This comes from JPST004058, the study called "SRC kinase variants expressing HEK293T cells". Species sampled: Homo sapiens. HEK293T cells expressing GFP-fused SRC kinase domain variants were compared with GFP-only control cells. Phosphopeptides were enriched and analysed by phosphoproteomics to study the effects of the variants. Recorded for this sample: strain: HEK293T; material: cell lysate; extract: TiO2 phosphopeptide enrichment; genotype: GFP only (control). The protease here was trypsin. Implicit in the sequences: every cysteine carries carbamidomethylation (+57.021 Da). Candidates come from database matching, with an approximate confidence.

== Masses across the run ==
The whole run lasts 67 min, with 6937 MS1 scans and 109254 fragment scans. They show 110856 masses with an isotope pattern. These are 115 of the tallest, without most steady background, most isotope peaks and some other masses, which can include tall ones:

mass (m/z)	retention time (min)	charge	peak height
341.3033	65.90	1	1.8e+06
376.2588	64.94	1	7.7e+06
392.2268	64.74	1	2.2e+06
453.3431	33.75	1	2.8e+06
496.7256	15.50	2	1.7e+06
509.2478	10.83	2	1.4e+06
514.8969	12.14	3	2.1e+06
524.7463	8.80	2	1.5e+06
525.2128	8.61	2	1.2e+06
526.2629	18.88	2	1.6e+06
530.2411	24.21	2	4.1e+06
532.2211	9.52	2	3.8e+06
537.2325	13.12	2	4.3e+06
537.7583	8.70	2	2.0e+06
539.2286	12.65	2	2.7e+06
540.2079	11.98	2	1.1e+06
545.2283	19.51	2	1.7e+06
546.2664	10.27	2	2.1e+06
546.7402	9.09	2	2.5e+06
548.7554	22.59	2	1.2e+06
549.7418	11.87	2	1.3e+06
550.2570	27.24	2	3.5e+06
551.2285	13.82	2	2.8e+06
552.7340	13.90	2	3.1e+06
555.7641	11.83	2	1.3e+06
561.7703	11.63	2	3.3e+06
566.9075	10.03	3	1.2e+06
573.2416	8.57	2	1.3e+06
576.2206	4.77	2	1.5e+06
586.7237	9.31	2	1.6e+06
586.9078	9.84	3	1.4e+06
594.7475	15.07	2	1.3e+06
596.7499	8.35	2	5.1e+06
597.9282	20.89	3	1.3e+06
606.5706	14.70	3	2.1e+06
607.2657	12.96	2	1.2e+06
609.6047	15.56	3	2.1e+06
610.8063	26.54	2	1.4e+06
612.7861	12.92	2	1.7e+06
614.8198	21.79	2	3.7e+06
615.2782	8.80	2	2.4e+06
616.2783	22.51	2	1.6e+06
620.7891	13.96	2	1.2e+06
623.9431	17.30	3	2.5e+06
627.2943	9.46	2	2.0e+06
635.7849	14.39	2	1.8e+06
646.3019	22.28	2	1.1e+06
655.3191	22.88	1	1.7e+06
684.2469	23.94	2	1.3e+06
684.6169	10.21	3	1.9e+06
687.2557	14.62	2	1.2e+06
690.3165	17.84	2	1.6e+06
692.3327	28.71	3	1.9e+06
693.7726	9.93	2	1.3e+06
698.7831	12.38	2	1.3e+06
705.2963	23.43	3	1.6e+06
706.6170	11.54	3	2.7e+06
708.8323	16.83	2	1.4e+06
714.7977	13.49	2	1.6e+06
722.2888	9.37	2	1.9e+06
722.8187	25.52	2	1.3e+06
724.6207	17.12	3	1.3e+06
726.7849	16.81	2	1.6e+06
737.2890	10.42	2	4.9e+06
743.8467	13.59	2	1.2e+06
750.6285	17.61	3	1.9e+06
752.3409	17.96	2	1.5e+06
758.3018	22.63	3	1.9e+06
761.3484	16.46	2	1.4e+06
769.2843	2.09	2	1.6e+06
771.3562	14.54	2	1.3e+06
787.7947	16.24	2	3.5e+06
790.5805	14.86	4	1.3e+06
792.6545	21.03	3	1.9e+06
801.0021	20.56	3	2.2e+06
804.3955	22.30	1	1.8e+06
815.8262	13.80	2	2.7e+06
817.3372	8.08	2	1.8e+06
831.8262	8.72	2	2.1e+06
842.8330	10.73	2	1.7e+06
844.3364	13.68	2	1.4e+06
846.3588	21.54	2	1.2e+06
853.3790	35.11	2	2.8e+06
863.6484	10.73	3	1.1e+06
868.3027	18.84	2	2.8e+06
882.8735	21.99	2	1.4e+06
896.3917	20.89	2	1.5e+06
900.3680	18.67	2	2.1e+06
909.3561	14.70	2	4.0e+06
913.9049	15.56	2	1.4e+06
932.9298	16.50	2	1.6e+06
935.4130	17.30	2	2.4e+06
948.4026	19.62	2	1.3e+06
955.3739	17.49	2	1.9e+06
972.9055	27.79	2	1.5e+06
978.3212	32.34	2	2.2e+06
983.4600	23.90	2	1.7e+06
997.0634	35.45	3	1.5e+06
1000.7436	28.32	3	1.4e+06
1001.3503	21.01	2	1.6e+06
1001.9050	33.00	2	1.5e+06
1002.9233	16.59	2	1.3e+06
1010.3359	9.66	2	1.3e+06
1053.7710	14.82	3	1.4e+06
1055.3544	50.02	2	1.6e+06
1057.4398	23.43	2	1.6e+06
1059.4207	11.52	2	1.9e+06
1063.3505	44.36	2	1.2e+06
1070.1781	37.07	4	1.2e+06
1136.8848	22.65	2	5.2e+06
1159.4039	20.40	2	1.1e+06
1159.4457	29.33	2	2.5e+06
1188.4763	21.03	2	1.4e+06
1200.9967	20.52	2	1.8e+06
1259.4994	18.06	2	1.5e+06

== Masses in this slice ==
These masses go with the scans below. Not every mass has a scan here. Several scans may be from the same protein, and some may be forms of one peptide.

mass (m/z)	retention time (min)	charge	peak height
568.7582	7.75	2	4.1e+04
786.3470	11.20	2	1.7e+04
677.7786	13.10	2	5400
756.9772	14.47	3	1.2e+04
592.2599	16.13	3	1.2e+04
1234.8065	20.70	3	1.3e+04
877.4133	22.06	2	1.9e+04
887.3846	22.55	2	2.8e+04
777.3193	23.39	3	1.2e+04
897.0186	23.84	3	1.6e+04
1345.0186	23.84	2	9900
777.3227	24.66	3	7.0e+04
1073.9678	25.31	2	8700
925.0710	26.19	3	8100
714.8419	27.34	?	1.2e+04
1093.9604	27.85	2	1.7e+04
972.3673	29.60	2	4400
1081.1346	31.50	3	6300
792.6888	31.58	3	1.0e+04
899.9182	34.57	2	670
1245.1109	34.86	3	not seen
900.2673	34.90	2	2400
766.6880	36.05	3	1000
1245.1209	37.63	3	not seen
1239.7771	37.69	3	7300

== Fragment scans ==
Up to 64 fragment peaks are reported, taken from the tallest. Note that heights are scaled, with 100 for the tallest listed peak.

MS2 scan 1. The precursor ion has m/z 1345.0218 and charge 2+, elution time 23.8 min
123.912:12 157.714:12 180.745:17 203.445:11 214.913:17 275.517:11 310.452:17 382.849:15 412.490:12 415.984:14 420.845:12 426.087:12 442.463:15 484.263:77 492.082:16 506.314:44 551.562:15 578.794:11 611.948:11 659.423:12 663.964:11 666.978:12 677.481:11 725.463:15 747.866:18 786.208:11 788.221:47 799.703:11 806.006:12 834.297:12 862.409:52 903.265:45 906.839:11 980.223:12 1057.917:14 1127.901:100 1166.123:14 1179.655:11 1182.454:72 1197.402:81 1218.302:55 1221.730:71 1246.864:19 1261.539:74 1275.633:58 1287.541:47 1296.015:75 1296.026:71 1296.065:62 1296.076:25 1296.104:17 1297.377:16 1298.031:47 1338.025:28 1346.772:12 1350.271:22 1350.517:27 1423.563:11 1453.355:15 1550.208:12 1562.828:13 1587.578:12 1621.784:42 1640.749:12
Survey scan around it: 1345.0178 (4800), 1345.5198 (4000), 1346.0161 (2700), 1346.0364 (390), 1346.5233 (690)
Fragment matches:
y6 788.221
y7 +D 903.265
b4 484.263
b7 +TNY 862.409
b11 1275.633
precursor-H3PO4++ 1296.026
Peptide: RNNVTNYNTVVET[Phospho]NSDS[Phospho]DDEDK
Estimated probability: 30%
Could also be: RNNVTNYNTVVETNS[Phospho]DS[Phospho]DDEDK (confidence 25%)

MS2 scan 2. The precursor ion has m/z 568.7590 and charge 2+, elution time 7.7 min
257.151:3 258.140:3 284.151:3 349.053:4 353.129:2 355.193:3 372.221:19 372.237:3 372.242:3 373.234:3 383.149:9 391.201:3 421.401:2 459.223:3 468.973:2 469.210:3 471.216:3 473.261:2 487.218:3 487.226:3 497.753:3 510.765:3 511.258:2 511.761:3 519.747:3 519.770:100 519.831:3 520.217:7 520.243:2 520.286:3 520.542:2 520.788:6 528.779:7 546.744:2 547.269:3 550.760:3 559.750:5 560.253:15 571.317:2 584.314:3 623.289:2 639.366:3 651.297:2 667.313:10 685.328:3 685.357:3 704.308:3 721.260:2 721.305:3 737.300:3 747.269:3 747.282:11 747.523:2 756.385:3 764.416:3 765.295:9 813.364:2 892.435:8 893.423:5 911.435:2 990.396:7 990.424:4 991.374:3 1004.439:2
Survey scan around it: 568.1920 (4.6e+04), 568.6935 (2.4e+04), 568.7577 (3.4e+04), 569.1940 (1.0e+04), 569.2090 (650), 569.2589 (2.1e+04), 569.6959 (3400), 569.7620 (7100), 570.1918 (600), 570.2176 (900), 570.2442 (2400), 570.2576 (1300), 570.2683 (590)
Fragment matches:
y3 +PQK 372.221
y7 756.385
b7 765.295
b7++ 383.149
b9 +PQ 990.396
y3-NH3 355.193
b5-H3PO4 469.210
b7-H3PO4 667.313
b7-H2O 747.282
b9-H3PO4 892.435
a3 353.129
precursor-H3PO4++ 519.770
precursor-H2O++ 559.750
precursor-NH3++ 560.253
Peptide: RGS[Phospho]GEPTPQK
Estimated probability: 75%
Could also be: RGSGEPT[Phospho]PQK (confidence 15%)

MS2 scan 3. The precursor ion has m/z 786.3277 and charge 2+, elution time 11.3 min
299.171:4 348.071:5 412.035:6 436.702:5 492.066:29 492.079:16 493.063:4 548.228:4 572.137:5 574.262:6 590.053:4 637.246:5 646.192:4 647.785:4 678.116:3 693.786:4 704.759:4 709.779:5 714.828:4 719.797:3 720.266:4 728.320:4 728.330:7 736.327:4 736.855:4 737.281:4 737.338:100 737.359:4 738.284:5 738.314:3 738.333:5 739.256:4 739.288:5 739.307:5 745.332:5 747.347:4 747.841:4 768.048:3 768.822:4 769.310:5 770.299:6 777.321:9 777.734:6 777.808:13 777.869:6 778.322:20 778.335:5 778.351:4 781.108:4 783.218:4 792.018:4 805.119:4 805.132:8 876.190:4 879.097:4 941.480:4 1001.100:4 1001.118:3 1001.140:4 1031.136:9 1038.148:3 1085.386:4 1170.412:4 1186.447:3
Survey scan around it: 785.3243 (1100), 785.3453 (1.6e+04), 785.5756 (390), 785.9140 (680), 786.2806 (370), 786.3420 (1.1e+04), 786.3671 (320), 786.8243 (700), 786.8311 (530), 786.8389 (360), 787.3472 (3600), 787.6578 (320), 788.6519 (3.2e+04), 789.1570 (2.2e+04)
Fragment matches:
y9 1186.447
y10++ +S 637.246
y11++ +L 693.786
b3 +NAL 299.171
y7-H3PO4++ 436.702
precursor-H3PO4++ 737.338
precursor-H2O++ 777.321
precursor-NH3++ 777.808
Peptide: NALSSENS[Phospho]RDENR
Estimated probability: 85%

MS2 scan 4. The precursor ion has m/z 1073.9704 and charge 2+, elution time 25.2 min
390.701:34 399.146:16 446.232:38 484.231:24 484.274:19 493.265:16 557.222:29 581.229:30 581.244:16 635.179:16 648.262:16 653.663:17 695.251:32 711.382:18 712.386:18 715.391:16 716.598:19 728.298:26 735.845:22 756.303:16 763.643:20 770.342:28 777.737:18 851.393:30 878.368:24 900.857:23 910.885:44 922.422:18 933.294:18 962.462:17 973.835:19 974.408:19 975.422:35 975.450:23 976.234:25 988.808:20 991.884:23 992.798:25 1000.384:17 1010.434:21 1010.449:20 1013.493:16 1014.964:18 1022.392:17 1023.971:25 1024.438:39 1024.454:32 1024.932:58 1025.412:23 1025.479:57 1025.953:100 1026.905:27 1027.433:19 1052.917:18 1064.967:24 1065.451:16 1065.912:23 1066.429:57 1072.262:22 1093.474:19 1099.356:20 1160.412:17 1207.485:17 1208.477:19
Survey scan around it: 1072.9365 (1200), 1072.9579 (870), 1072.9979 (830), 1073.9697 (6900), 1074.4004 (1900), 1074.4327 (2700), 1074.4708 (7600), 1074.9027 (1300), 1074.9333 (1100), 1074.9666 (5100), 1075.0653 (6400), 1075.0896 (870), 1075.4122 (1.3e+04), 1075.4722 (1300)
Fragment matches:
y4 446.232
y8 878.368
y11 +AEE 1207.485
y19++ 974.408
b9 756.303
b11-H2O 922.422
precursor-NH3++ 1065.451
Peptide: GAAPEGDSAALAEES[Phospho]PPAPSSR
Estimated probability: 90%

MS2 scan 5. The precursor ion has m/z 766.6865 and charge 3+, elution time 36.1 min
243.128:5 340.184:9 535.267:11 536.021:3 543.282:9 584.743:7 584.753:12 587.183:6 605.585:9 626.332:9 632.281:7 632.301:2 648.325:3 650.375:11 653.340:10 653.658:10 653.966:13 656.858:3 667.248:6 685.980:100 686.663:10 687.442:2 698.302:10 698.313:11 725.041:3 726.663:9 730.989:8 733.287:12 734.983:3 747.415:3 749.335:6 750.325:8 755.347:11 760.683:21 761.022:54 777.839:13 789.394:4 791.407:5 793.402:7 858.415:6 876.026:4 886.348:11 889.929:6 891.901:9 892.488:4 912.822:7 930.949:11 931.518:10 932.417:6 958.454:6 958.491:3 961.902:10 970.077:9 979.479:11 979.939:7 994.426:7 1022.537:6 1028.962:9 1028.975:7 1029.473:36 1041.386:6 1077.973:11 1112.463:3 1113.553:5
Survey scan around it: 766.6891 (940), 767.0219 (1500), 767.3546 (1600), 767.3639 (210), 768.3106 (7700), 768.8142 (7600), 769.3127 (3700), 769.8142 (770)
Fragment matches:
y6 789.394
y11++ 698.302
y16++ 979.939
y17+++ +P 685.980
b3 +ELP 340.184
y7-H3PO4 858.415
y16-H3PO4++ 930.949
y17-H3PO4++ 979.479
b10-H2O 1113.553
precursor-H2O+++ 760.683
precursor-H2O+++ 13C 761.022
Peptide: ELPPELSHLDPNS[Phospho]PMREEK
Estimated probability: 90%

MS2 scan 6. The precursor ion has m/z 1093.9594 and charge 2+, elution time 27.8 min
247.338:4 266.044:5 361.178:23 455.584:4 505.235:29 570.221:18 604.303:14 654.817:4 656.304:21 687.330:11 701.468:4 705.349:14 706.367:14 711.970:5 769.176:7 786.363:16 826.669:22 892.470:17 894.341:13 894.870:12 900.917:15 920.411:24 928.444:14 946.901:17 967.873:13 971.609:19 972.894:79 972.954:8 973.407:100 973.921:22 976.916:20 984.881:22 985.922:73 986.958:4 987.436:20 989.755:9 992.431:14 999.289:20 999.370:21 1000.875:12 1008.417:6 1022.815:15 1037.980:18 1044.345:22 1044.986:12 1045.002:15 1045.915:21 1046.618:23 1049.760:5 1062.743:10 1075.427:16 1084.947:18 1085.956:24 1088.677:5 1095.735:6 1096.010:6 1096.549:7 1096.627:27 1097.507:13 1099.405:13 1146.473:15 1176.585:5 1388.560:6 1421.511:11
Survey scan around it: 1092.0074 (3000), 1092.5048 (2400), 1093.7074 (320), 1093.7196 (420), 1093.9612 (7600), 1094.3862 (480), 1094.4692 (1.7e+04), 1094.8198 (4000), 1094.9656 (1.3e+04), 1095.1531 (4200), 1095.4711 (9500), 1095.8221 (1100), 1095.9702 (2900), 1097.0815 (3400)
Fragment matches:
y3 +GER 361.178
y5 +GS 505.235
y6 +V 604.303
y7 +T 705.349
y19++ 985.922
y19-H2O++ 976.916
precursor-H2O++ 1084.947
Peptide: SEPSGEINIDS[Phospho]SGETVGSGER
Estimated probability: 55%
Could also be: SEPSGEINIDSS[Phospho]GETVGSGER (confidence 30%)

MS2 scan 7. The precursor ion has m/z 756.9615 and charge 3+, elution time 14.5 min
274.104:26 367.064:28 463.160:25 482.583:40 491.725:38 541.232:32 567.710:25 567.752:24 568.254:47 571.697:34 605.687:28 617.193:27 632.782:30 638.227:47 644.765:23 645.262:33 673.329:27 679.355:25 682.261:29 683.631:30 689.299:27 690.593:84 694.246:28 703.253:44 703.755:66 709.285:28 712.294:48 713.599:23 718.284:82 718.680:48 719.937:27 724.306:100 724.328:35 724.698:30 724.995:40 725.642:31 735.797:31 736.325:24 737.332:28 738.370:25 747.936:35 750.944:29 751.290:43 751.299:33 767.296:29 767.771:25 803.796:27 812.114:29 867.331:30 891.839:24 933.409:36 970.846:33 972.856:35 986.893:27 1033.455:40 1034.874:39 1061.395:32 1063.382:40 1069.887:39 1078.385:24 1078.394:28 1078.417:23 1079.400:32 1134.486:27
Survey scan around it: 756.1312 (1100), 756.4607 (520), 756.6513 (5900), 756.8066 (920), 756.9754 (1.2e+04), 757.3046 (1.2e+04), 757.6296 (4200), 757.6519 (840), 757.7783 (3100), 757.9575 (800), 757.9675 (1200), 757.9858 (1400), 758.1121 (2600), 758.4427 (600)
Fragment matches:
y6 736.325
y13++ 803.796
y16++ +CSS 970.846
y17++ +Q 1034.874
y18++ +S 1078.394
b11++ 638.227
y18-NH3++ 1069.887
b6-H2O 645.262
b12-NH3++ 694.246
b13-H3PO4++ 718.284
precursor-H3PO4+++ 724.306
precursor-H2O+++ 750.944
precursor-NH3+++ 751.290
internal-SQCS 463.160
Peptide: LSQCSSKDSDS[Phospho]EESDCNIK
Estimated probability: 35%
Could also be: LSQCSSKDS[Phospho]DSEESDCNIK (confidence 30%); LSQCS[Phospho]SKDSDSEESDCNIK (confidence 10%); LSQCSS[Phospho]KDSDSEESDCNIK (confidence 5%)

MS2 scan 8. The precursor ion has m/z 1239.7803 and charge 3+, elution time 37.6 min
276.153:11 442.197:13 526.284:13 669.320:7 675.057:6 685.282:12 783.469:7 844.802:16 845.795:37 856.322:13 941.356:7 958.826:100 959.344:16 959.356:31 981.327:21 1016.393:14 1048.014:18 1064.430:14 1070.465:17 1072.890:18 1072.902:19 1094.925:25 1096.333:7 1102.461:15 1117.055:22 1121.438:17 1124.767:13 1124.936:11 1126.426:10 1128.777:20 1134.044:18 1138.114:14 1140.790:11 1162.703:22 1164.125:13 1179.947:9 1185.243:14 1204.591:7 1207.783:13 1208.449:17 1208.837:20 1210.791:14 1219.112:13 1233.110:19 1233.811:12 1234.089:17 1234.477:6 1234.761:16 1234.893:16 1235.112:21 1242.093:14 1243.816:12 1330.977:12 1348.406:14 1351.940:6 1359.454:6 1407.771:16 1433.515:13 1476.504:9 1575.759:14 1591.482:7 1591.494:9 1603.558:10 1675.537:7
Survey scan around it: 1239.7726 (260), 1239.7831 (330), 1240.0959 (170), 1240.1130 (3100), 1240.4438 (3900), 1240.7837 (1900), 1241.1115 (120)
Fragment matches:
y2 +EK 276.153
y11 1348.406
y14 +DGA 1591.494
y15++ +V 845.795
y17++ +PE 958.826
y19++ +DL 1072.890
y21++ +DV 1179.947
b12 1359.454
precursor-NH3+++ 1234.089
Peptide: FSEM[Oxidation]MNNMGGDEDVDLPEVDGADDDSQDS[Phospho]DDEK
Estimated probability: 30%
Could also be: FSEM[Oxidation]MNNMGGDEDVDLPEVDGADDDS[Phospho]QDSDDEK (confidence 10%); FSEMM[Oxidation]NNMGGDEDVDLPEVDGADDDS[Phospho]QDSDDEK (confidence 10%); FSEMMNNM[Oxidation]GGDEDVDLPEVDGADDDS[Phospho]QDSDDEK (confidence 10%)

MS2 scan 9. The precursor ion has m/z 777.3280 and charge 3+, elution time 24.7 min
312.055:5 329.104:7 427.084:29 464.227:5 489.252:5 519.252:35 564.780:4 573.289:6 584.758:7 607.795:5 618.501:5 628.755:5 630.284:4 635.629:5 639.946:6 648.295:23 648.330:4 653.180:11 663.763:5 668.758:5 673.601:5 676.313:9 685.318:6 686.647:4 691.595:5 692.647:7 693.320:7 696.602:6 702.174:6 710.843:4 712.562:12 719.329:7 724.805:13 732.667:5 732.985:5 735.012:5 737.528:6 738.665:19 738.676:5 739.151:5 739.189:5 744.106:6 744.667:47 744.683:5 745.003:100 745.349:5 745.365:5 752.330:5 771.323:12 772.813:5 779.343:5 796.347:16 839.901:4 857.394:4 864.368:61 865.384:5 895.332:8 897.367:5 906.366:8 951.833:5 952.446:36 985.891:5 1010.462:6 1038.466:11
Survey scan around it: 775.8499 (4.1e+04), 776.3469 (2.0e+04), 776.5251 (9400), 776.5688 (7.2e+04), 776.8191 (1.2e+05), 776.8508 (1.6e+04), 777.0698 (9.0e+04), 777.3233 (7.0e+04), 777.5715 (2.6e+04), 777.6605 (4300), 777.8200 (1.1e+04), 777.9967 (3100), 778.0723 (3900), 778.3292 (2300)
Fragment matches:
y5 519.252
y6 +E 648.295
y8 +SE 864.368
y17++ 952.446
y19++ +GD 1038.466
y19+++ 692.647
b3 +SS[Phospho]G 312.055
b4 +D 427.084
b6 +PE 653.180
b16++ 906.366
y6-H2O 630.284
b4-H3PO4 329.104
b8-H3PO4 796.347
b11-H3PO4++ 584.758
b12-NH3++ 668.758
b13-H2O++ 724.805
b16-H2O++ 897.367
precursor-H3PO4+++ 744.667
precursor-H2O+++ 771.323
precursor-H3PO4+++ 13C 745.003
Peptide: SS[Phospho]GDPEQIKEDSLSEESADAR
Estimated probability: 50%
Could also be: S[Phospho]SGDPEQIKEDSLSEESADAR (confidence 40%)

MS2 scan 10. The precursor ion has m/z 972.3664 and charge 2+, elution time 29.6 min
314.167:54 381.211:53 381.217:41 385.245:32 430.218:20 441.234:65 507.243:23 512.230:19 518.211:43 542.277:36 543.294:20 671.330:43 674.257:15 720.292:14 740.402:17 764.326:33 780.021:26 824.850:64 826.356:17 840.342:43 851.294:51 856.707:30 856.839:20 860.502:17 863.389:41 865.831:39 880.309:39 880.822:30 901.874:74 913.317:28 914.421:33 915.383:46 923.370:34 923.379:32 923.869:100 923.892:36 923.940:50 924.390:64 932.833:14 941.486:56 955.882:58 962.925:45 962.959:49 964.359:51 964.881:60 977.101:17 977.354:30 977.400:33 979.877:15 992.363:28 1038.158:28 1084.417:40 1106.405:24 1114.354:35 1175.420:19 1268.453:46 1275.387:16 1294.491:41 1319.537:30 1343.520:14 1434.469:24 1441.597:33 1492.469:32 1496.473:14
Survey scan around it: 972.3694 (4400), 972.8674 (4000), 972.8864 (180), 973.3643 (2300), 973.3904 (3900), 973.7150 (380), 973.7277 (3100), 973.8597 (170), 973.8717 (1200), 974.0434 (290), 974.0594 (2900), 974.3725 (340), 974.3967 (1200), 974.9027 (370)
Fragment matches:
y3 +SFK 381.211
y8 992.363
y9 +N 1106.405
y14++ 880.309
b3 +ALE 314.167
b5 +VE 542.277
b6 +E 671.330
b12 1492.469
y10-H3PO4 1175.420
precursor-H3PO4++ 923.379
Peptide: ALEVEES[Phospho]NS[Phospho]EDEASFK
Estimated probability: 60%
Could also be: ALEVEES[Phospho]NSEDEAS[Phospho]FK (confidence 35%)

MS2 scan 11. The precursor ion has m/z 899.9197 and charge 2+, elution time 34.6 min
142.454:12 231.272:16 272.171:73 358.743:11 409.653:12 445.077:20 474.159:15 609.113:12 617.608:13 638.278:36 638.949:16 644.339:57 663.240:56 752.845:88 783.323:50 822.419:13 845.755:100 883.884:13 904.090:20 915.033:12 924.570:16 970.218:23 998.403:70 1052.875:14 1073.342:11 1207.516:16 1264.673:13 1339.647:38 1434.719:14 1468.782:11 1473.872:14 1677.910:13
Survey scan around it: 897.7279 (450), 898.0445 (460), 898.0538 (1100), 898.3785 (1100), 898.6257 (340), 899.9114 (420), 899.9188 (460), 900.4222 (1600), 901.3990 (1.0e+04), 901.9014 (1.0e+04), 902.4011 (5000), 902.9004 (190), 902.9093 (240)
Fragment matches: no ion series assigned
Peptide: not identified

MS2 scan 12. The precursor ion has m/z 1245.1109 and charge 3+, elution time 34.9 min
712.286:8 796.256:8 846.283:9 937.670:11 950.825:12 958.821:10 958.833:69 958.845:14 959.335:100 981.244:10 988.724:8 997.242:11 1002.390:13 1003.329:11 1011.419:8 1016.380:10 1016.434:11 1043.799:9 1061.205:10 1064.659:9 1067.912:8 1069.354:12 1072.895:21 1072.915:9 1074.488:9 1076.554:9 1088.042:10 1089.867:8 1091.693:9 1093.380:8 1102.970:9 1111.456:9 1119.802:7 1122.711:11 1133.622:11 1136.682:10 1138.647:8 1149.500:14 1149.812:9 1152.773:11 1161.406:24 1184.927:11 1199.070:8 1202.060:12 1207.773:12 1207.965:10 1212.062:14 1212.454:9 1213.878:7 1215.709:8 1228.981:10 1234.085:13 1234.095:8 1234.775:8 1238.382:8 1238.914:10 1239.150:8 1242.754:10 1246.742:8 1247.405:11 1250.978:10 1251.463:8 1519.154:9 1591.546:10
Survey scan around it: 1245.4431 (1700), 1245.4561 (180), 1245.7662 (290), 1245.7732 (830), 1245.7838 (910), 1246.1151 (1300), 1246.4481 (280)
Fragment matches:
y8 1003.329
y14++ 796.256
y17++ +PEV 958.833
y19++ +DL 1072.895
precursor-H3PO4+++ 1212.454
y17++ 13C 959.335
Peptide: FSEMM[Oxidation]NNM[Oxidation]GGDEDVDLPEVDGADDDSQDS[Phospho]DDEK
Estimated probability: 15%
Could also be: FSEM[Oxidation]MNNM[Oxidation]GGDEDVDLPEVDGADDDS[Phospho]QDSDDEK (confidence 15%); FSEM[Oxidation]MNNM[Oxidation]GGDEDVDLPEVDGADDDSQDS[Phospho]DDEK (confidence 15%); FSEM[Oxidation]M[Oxidation]NNMGGDEDVDLPEVDGADDDSQDS[Phospho]DDEK (confidence 15%)

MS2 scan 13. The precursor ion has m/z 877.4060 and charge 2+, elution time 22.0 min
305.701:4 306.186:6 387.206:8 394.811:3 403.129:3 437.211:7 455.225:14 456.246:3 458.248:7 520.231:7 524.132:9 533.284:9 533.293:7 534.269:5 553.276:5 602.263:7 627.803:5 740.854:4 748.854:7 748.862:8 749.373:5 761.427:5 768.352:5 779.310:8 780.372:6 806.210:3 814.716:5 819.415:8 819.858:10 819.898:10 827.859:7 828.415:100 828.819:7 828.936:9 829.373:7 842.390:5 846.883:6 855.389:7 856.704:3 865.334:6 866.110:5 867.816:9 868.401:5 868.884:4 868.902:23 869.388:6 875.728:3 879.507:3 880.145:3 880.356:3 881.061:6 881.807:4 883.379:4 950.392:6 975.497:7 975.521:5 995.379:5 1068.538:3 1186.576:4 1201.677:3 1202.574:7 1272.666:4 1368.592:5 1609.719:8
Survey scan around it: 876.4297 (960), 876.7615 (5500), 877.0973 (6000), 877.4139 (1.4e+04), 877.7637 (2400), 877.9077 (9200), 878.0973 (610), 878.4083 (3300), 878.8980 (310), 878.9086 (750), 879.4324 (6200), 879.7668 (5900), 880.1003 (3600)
Fragment matches:
y5 533.293
y9 975.521
y12 +S[Phospho]PE 1368.592
y13++ +K 748.854
b7 779.310
b5-H3PO4 455.225
b8-H3PO4 768.352
b11-H2O++ 602.263
precursor-H3PO4++ 828.415
precursor-H2O++ 868.401
precursor-NH3++ 868.884
internal-NLID 456.246
precursor-NH3++ 13C 869.388
Peptide: AADKS[Phospho]PESQNLIDGTK
Estimated probability: 90%

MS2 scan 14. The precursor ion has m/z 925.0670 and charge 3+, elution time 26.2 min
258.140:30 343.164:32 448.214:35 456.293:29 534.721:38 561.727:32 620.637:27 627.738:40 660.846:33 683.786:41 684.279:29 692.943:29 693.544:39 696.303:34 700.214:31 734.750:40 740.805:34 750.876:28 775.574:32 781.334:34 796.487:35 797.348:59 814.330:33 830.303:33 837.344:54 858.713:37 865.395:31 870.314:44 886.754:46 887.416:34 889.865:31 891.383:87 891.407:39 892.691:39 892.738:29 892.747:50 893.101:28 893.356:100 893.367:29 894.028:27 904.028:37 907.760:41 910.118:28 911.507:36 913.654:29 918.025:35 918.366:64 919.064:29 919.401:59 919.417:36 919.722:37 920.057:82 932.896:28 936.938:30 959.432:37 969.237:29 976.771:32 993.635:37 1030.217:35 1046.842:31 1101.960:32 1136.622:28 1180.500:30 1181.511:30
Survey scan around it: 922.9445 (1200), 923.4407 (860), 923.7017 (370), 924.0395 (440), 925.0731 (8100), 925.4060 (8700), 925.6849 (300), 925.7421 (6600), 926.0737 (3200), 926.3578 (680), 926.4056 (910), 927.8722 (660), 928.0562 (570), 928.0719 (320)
Fragment matches:
y4 448.214
y9 891.407
y12 +DSS 1180.500
b12++ 683.786
b13++ +N 740.805
b14++ +I 797.348
y19-H2O++ 936.938
b16-NH3++ 889.865
b17-H2O++ 932.896
precursor-H2O+++ 919.064
precursor-NH3+++ 919.401
y12 13C 1181.511
Peptide: QTSNRS[Phospho]EPSGEINIDSSGETVGSGER
Estimated probability: 20%
Could also be: QTS[Phospho]NRSEPSGEINIDSSGETVGSGER (confidence 20%); QTSNRSEPS[Phospho]GEINIDSSGETVGSGER (confidence 15%); QT[Phospho]SNRSEPSGEINIDSSGETVGSGER (confidence 10%)

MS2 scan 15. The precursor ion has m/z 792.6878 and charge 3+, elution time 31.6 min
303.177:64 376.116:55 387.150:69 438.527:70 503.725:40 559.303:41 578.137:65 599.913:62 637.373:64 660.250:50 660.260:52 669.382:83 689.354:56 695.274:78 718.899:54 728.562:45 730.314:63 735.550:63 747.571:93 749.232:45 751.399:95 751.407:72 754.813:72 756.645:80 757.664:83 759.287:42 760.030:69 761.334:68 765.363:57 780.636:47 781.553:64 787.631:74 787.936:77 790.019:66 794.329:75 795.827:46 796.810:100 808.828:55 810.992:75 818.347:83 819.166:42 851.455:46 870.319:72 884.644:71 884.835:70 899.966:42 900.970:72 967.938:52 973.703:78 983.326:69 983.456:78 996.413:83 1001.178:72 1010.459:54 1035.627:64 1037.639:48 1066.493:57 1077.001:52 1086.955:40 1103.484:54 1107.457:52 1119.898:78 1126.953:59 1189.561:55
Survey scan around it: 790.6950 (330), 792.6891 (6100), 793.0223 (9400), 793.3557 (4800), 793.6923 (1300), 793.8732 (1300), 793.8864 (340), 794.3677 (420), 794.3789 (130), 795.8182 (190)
Fragment matches:
y6 689.354
y13++ 751.399
y16++ +PAE 899.966
y17++ +S[Phospho] 983.456
b4 578.137
b18++ 1086.955
b19-H3PO4++ 1066.493
precursor-H3PO4+++ 760.030
Peptide: RS[Phospho]SS[Phospho]PAELDLKDDLQQTQGK
Estimated probability: 45%
Could also be: RSS[Phospho]S[Phospho]PAELDLKDDLQQTQGK (confidence 30%); RS[Phospho]S[Phospho]SPAELDLKDDLQQTQGK (confidence 10%)

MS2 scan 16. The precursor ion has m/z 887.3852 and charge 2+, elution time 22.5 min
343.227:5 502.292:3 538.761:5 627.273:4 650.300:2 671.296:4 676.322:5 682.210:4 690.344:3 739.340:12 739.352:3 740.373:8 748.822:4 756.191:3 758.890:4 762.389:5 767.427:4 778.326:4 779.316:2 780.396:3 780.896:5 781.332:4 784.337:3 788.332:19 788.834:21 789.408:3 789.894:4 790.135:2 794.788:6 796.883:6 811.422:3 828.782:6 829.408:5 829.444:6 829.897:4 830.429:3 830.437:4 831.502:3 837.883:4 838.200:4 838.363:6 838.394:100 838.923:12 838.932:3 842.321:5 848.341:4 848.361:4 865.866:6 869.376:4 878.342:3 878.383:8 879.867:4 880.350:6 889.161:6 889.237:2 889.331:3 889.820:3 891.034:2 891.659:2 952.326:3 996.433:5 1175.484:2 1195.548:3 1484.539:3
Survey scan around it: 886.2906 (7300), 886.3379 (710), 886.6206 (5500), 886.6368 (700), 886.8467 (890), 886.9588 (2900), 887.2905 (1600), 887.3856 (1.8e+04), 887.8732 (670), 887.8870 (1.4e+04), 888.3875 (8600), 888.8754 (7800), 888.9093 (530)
Fragment matches:
y4 502.292
y7 +PTE 829.444
y8 +S[Phospho] 996.433
y10 +QA 1195.548
y11++ +R 676.322
y13++ +GS[Phospho] 788.332
b7 778.326
y7-H2O 811.422
y13-H3PO4++ 739.340
y13-H2O++ 779.316
precursor-H3PO4++ 838.394
precursor-H2O++ 878.383
y13++ 13C 788.834
Peptide: TPGS[Phospho]RQAS[Phospho]PTEVVER
Estimated probability: 75%
Could also be: T[Phospho]PGSRQAS[Phospho]PTEVVER (confidence 15%)

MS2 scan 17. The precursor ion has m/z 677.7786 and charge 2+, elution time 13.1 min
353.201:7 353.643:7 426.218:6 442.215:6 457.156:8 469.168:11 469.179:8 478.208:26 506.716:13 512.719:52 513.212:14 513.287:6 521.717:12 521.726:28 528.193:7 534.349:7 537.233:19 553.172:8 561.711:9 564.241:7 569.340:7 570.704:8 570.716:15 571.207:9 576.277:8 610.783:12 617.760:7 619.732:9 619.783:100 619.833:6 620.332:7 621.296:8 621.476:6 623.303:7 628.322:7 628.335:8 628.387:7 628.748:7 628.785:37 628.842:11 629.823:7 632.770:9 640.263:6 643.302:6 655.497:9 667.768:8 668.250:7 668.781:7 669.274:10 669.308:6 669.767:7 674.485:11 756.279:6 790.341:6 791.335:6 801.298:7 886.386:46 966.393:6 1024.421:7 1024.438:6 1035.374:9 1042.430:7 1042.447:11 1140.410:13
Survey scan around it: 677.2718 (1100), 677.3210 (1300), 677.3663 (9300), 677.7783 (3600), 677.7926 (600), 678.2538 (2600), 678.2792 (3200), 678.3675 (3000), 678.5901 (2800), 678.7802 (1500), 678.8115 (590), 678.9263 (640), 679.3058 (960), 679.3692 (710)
Fragment matches:
y7 886.386
y9 +SS[Phospho] 1140.410
y9++ 570.716
b4 469.168
y8-H2O 1035.374
y8-H3PO4++ 478.208
y9-H3PO4 1042.430
y9-H3PO4++ 521.726
y9-H2O++ 561.711
precursor-H3PO4++ 628.785
precursor-H2O++ 668.781
precursor-NH3++ 669.274
Peptide: TISS[Phospho]PTSCEHR
Estimated probability: 90%

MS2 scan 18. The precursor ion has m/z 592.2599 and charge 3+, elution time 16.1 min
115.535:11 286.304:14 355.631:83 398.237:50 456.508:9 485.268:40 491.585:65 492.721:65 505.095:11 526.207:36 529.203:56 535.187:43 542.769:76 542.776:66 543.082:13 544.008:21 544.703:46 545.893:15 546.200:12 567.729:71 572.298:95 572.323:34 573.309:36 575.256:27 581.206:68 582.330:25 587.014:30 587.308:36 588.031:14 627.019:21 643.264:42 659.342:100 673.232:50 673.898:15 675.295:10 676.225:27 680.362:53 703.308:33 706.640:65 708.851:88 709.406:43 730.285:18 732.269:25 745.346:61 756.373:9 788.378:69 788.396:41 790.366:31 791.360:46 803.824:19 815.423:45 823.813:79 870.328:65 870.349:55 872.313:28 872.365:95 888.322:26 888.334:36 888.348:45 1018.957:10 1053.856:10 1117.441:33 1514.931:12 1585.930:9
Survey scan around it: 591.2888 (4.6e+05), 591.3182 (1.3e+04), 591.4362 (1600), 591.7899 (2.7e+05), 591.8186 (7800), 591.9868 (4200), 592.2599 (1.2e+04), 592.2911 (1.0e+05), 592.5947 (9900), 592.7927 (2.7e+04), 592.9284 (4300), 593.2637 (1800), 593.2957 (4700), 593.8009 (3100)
Fragment matches:
y4 398.237
y5 +S 485.268
y6 +S 572.298
y7 +S 659.342
y8 +E 788.378
b6 673.232
b9 +GAS 888.322
y12-H2O++ 542.769
b6-H3PO4 575.256
b8-H3PO4 703.308
b9-H2O 870.328
Peptide: AHS[Phospho]PAEGASVESSSPGPK
Estimated probability: 90%

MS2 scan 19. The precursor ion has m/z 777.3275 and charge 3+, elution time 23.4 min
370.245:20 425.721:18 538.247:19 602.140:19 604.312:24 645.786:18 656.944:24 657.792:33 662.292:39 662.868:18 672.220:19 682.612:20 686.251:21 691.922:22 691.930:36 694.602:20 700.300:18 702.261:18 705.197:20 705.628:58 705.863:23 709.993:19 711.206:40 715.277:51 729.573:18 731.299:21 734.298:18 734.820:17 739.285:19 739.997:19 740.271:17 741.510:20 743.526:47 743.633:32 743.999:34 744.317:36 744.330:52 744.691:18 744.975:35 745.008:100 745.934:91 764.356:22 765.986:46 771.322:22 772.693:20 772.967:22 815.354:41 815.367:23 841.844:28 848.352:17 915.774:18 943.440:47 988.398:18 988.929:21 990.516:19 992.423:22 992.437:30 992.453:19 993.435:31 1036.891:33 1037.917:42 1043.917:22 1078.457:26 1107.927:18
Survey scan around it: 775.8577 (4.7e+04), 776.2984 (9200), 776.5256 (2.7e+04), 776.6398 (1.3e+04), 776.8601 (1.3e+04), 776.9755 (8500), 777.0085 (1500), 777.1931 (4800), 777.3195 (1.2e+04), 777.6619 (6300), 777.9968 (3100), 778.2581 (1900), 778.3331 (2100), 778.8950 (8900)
Fragment matches:
y14++ 815.354
y17++ +PEQ 992.437
y18+++ +D 700.300
y19++ +G 1078.457
b15++ 841.844
y12-H3PO4++ 645.786
y12-NH3++ 686.251
y17-H3PO4++ 943.440
precursor-H2O+++ 771.322
Peptide: SSGDPEQIKEDSLS[Phospho]EESADAR
Estimated probability: 45%
Could also be: SSGDPEQIKEDS[Phospho]LSEESADAR (confidence 30%); SSGDPEQIKEDSLSEES[Phospho]ADAR (confidence 15%)

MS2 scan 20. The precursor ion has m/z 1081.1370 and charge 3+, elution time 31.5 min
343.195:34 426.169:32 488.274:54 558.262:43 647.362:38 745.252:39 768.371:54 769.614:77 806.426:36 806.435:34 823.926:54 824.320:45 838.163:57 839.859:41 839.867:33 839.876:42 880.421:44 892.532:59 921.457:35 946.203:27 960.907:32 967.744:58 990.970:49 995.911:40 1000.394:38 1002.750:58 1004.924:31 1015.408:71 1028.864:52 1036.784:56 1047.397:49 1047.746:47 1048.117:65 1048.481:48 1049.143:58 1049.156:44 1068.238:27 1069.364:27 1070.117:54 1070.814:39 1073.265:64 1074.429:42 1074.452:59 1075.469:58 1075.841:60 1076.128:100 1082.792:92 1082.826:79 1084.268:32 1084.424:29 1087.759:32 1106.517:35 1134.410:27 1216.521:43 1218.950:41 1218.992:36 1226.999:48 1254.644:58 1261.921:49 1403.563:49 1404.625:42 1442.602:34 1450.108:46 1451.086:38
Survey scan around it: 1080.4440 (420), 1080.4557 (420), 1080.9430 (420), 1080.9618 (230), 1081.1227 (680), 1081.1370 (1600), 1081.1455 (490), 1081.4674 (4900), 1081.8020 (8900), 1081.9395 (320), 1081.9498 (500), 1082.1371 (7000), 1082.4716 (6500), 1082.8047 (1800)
Fragment matches:
y5 647.362
y10 1106.517
y17++ 960.907
y26++ 1450.108
b3 +QLT 343.195
b22++ 1218.992
precursor-H3PO4+++ 1048.481
precursor-NH3+++ 1075.469
Peptide: QLTPPEGS[Phospho]SKSEQDQAENEGEDSAVLMER
Estimated probability: 25%
Could also be: QLTPPEGSS[Phospho]KSEQDQAENEGEDSAVLMER (confidence 20%); QLTPPEGSSKS[Phospho]EQDQAENEGEDSAVLMER (confidence 10%)

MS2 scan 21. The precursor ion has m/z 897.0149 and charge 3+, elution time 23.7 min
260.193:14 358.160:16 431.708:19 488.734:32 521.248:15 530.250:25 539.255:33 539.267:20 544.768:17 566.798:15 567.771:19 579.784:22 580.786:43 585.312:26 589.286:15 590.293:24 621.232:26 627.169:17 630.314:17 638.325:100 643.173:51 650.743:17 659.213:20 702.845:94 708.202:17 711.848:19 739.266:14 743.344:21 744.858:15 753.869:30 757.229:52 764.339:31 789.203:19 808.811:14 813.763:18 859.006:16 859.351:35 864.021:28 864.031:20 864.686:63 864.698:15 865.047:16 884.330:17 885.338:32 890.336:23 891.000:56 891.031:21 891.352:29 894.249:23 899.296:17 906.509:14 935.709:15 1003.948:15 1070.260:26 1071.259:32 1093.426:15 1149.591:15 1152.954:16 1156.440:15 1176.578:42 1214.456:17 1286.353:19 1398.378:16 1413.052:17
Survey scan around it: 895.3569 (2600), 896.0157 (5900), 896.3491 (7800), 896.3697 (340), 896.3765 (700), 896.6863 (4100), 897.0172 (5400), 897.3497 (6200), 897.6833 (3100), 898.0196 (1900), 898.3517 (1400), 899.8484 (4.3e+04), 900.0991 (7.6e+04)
Fragment matches:
y5 621.232
y8 +S[Phospho]DS[Phospho] 1070.260
y10++ +TN 643.173
y12++ +VE 757.229
b5 585.312
b7++ +NY 431.708
b8++ +N 488.734
b9++ +T 539.255
b10 +V 1176.578
b11++ +V 638.325
b12++ +E 702.845
b20++ 1214.456
b9-H2O++ 530.250
b10-H2O++ 579.784
b13-NH3++ 744.858
precursor-H2O+++ 891.000
precursor-NH3+++ 891.352
y8 13C 1071.259
Peptide: RNNVTNYNTVVETNS[Phospho]DS[Phospho]DDEDK
Estimated probability: 65%
Could also be: RNNVTNYNTVVET[Phospho]NS[Phospho]DSDDEDK (confidence 20%); RNNVTNYNTVVET[Phospho]NSDS[Phospho]DDEDK (confidence 5%)

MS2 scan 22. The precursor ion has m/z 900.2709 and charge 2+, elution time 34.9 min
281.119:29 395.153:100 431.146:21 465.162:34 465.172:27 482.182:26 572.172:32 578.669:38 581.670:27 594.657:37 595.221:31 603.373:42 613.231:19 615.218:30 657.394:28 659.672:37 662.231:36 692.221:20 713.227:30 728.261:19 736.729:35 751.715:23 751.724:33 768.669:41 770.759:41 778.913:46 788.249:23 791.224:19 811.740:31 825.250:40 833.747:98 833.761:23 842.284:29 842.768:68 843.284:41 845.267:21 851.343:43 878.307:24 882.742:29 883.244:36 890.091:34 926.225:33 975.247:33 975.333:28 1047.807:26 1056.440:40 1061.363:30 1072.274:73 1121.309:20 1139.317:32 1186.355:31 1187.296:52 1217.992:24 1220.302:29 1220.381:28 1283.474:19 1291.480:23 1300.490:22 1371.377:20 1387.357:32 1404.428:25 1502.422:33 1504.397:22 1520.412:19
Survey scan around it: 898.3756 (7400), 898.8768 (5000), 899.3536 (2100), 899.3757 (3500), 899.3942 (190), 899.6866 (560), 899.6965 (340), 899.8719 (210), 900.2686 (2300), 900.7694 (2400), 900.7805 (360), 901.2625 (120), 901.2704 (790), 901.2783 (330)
Fragment matches:
y3 +NFD 395.153
y4 +S 482.182
y5 +M 613.231
y6 +D 728.261
y9 +S[Phospho]DE 1139.317
b3 +DWE 431.146
b8 1072.274
b9 +D 1187.296
y4-NH3 465.162
y5-H2O 595.221
y9-H2O 1121.309
b7-H3PO4 845.267
b11-H2O 1387.357
Peptide: DWEDDS[Phospho]DEDMSNFD
Estimated probability: 85%

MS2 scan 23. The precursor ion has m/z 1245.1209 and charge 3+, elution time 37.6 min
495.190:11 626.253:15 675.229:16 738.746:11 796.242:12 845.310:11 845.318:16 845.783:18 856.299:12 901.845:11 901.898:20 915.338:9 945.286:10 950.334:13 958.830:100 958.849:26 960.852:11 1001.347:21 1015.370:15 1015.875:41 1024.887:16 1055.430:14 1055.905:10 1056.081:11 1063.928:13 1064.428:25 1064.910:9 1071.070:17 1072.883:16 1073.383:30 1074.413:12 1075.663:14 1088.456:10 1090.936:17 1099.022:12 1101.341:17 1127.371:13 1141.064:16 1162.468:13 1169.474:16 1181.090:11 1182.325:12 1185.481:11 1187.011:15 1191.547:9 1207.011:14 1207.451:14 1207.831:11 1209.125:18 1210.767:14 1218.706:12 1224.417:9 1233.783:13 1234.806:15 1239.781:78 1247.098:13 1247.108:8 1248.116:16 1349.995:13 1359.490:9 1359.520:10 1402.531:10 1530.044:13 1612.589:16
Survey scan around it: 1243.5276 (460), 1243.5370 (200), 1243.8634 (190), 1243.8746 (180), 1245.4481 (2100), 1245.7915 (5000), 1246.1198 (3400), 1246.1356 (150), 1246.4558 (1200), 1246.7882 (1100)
Fragment matches:
y14++ 796.242
y15++ +V 845.783
y17++ +PE 958.830
y18++ +L 1015.370
y19++ +D 1072.883
b4 495.190
y25-H2O++ 1349.995
y19++ 13C 1073.383
Peptide: FSEMM[Oxidation]NNM[Oxidation]GGDEDVDLPEVDGADDDS[Phospho]QDSDDEK
Estimated probability: 30%
Could also be: FSEMM[Oxidation]NNM[Oxidation]GGDEDVDLPEVDGADDDSQDS[Phospho]DDEK (confidence 25%)

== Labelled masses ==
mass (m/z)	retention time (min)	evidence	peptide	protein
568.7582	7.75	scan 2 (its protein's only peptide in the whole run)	RGS[Phospho]GEPTPQK (site uncertain)	PCNX3 (rests on one peptide)
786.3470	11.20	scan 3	NALSSENS[Phospho]RDENR	a variant or close relative of OSBPL3
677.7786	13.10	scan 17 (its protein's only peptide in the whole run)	TISS[Phospho]PTSCEHR	SPRED2 (rests on one peptide)
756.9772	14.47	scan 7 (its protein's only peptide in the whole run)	LSQCSSKDSDS[Phospho]EESDCNIK (site uncertain)	EXO1 (rests on one peptide)
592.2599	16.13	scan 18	AHS[Phospho]PAEGASVESSSPGPK	FLCN
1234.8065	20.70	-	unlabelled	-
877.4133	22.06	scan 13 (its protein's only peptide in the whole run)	AADKS[Phospho]PESQNLIDGTK	ZNF532 (rests on one peptide)
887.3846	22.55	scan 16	TPGS[Phospho]RQAS[Phospho]PTEVVER (site uncertain)	PUM2
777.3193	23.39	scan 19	SSGDPEQIKEDSLS[Phospho]EESADAR (site uncertain)	RIOK2
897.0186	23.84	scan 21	RNNVTNYNTVVETNS[Phospho]DS[Phospho]DDEDK (site uncertain)	ZEB1
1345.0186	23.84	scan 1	RNNVTNYNTVVET[Phospho]NSDS[Phospho]DDEDK (only a guess)	ZEB1, if the peptide is right
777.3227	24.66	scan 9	SS[Phospho]GDPEQIKEDSLSEESADAR (site uncertain)	RIOK2
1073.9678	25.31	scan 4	GAAPEGDSAALAEES[Phospho]PPAPSSR	RADIL
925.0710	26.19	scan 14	QTSNRS[Phospho]EPSGEINIDSSGETVGSGER (only a guess)	NCAPD3, if the peptide is right
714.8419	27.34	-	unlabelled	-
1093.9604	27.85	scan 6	SEPSGEINIDS[Phospho]SGETVGSGER (site uncertain)	NCAPD3
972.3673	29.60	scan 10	ALEVEES[Phospho]NS[Phospho]EDEASFK (site uncertain)	MLLT1
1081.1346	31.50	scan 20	QLTPPEGS[Phospho]SKSEQDQAENEGEDSAVLMER (only a guess)	EIF3CL (or a close relative), if the peptide is right
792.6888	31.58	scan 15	RS[Phospho]SS[Phospho]PAELDLKDDLQQTQGK (site uncertain)	RALGAPA2
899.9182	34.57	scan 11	unlabelled	-
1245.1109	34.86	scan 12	FSEMM[Oxidation]NNM[Oxidation]GGDEDVDLPEVDGADDDSQDS[Phospho]DDEK (only a guess)	PTGES3, if the peptide is right
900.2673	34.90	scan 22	DWEDDS[Phospho]DEDMSNFD	PTGES3
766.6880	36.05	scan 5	ELPPELSHLDPNS[Phospho]PMREEK	CECR2
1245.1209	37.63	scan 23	FSEMM[Oxidation]NNM[Oxidation]GGDEDVDLPEVDGADDDS[Phospho]QDSDDEK (only a guess)	PTGES3, if the peptide is right
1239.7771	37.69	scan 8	FSEM[Oxidation]MNNMGGDEDVDLPEVDGADDDSQDS[Phospho]DDEK (only a guess)	PTGES3, if the peptide is right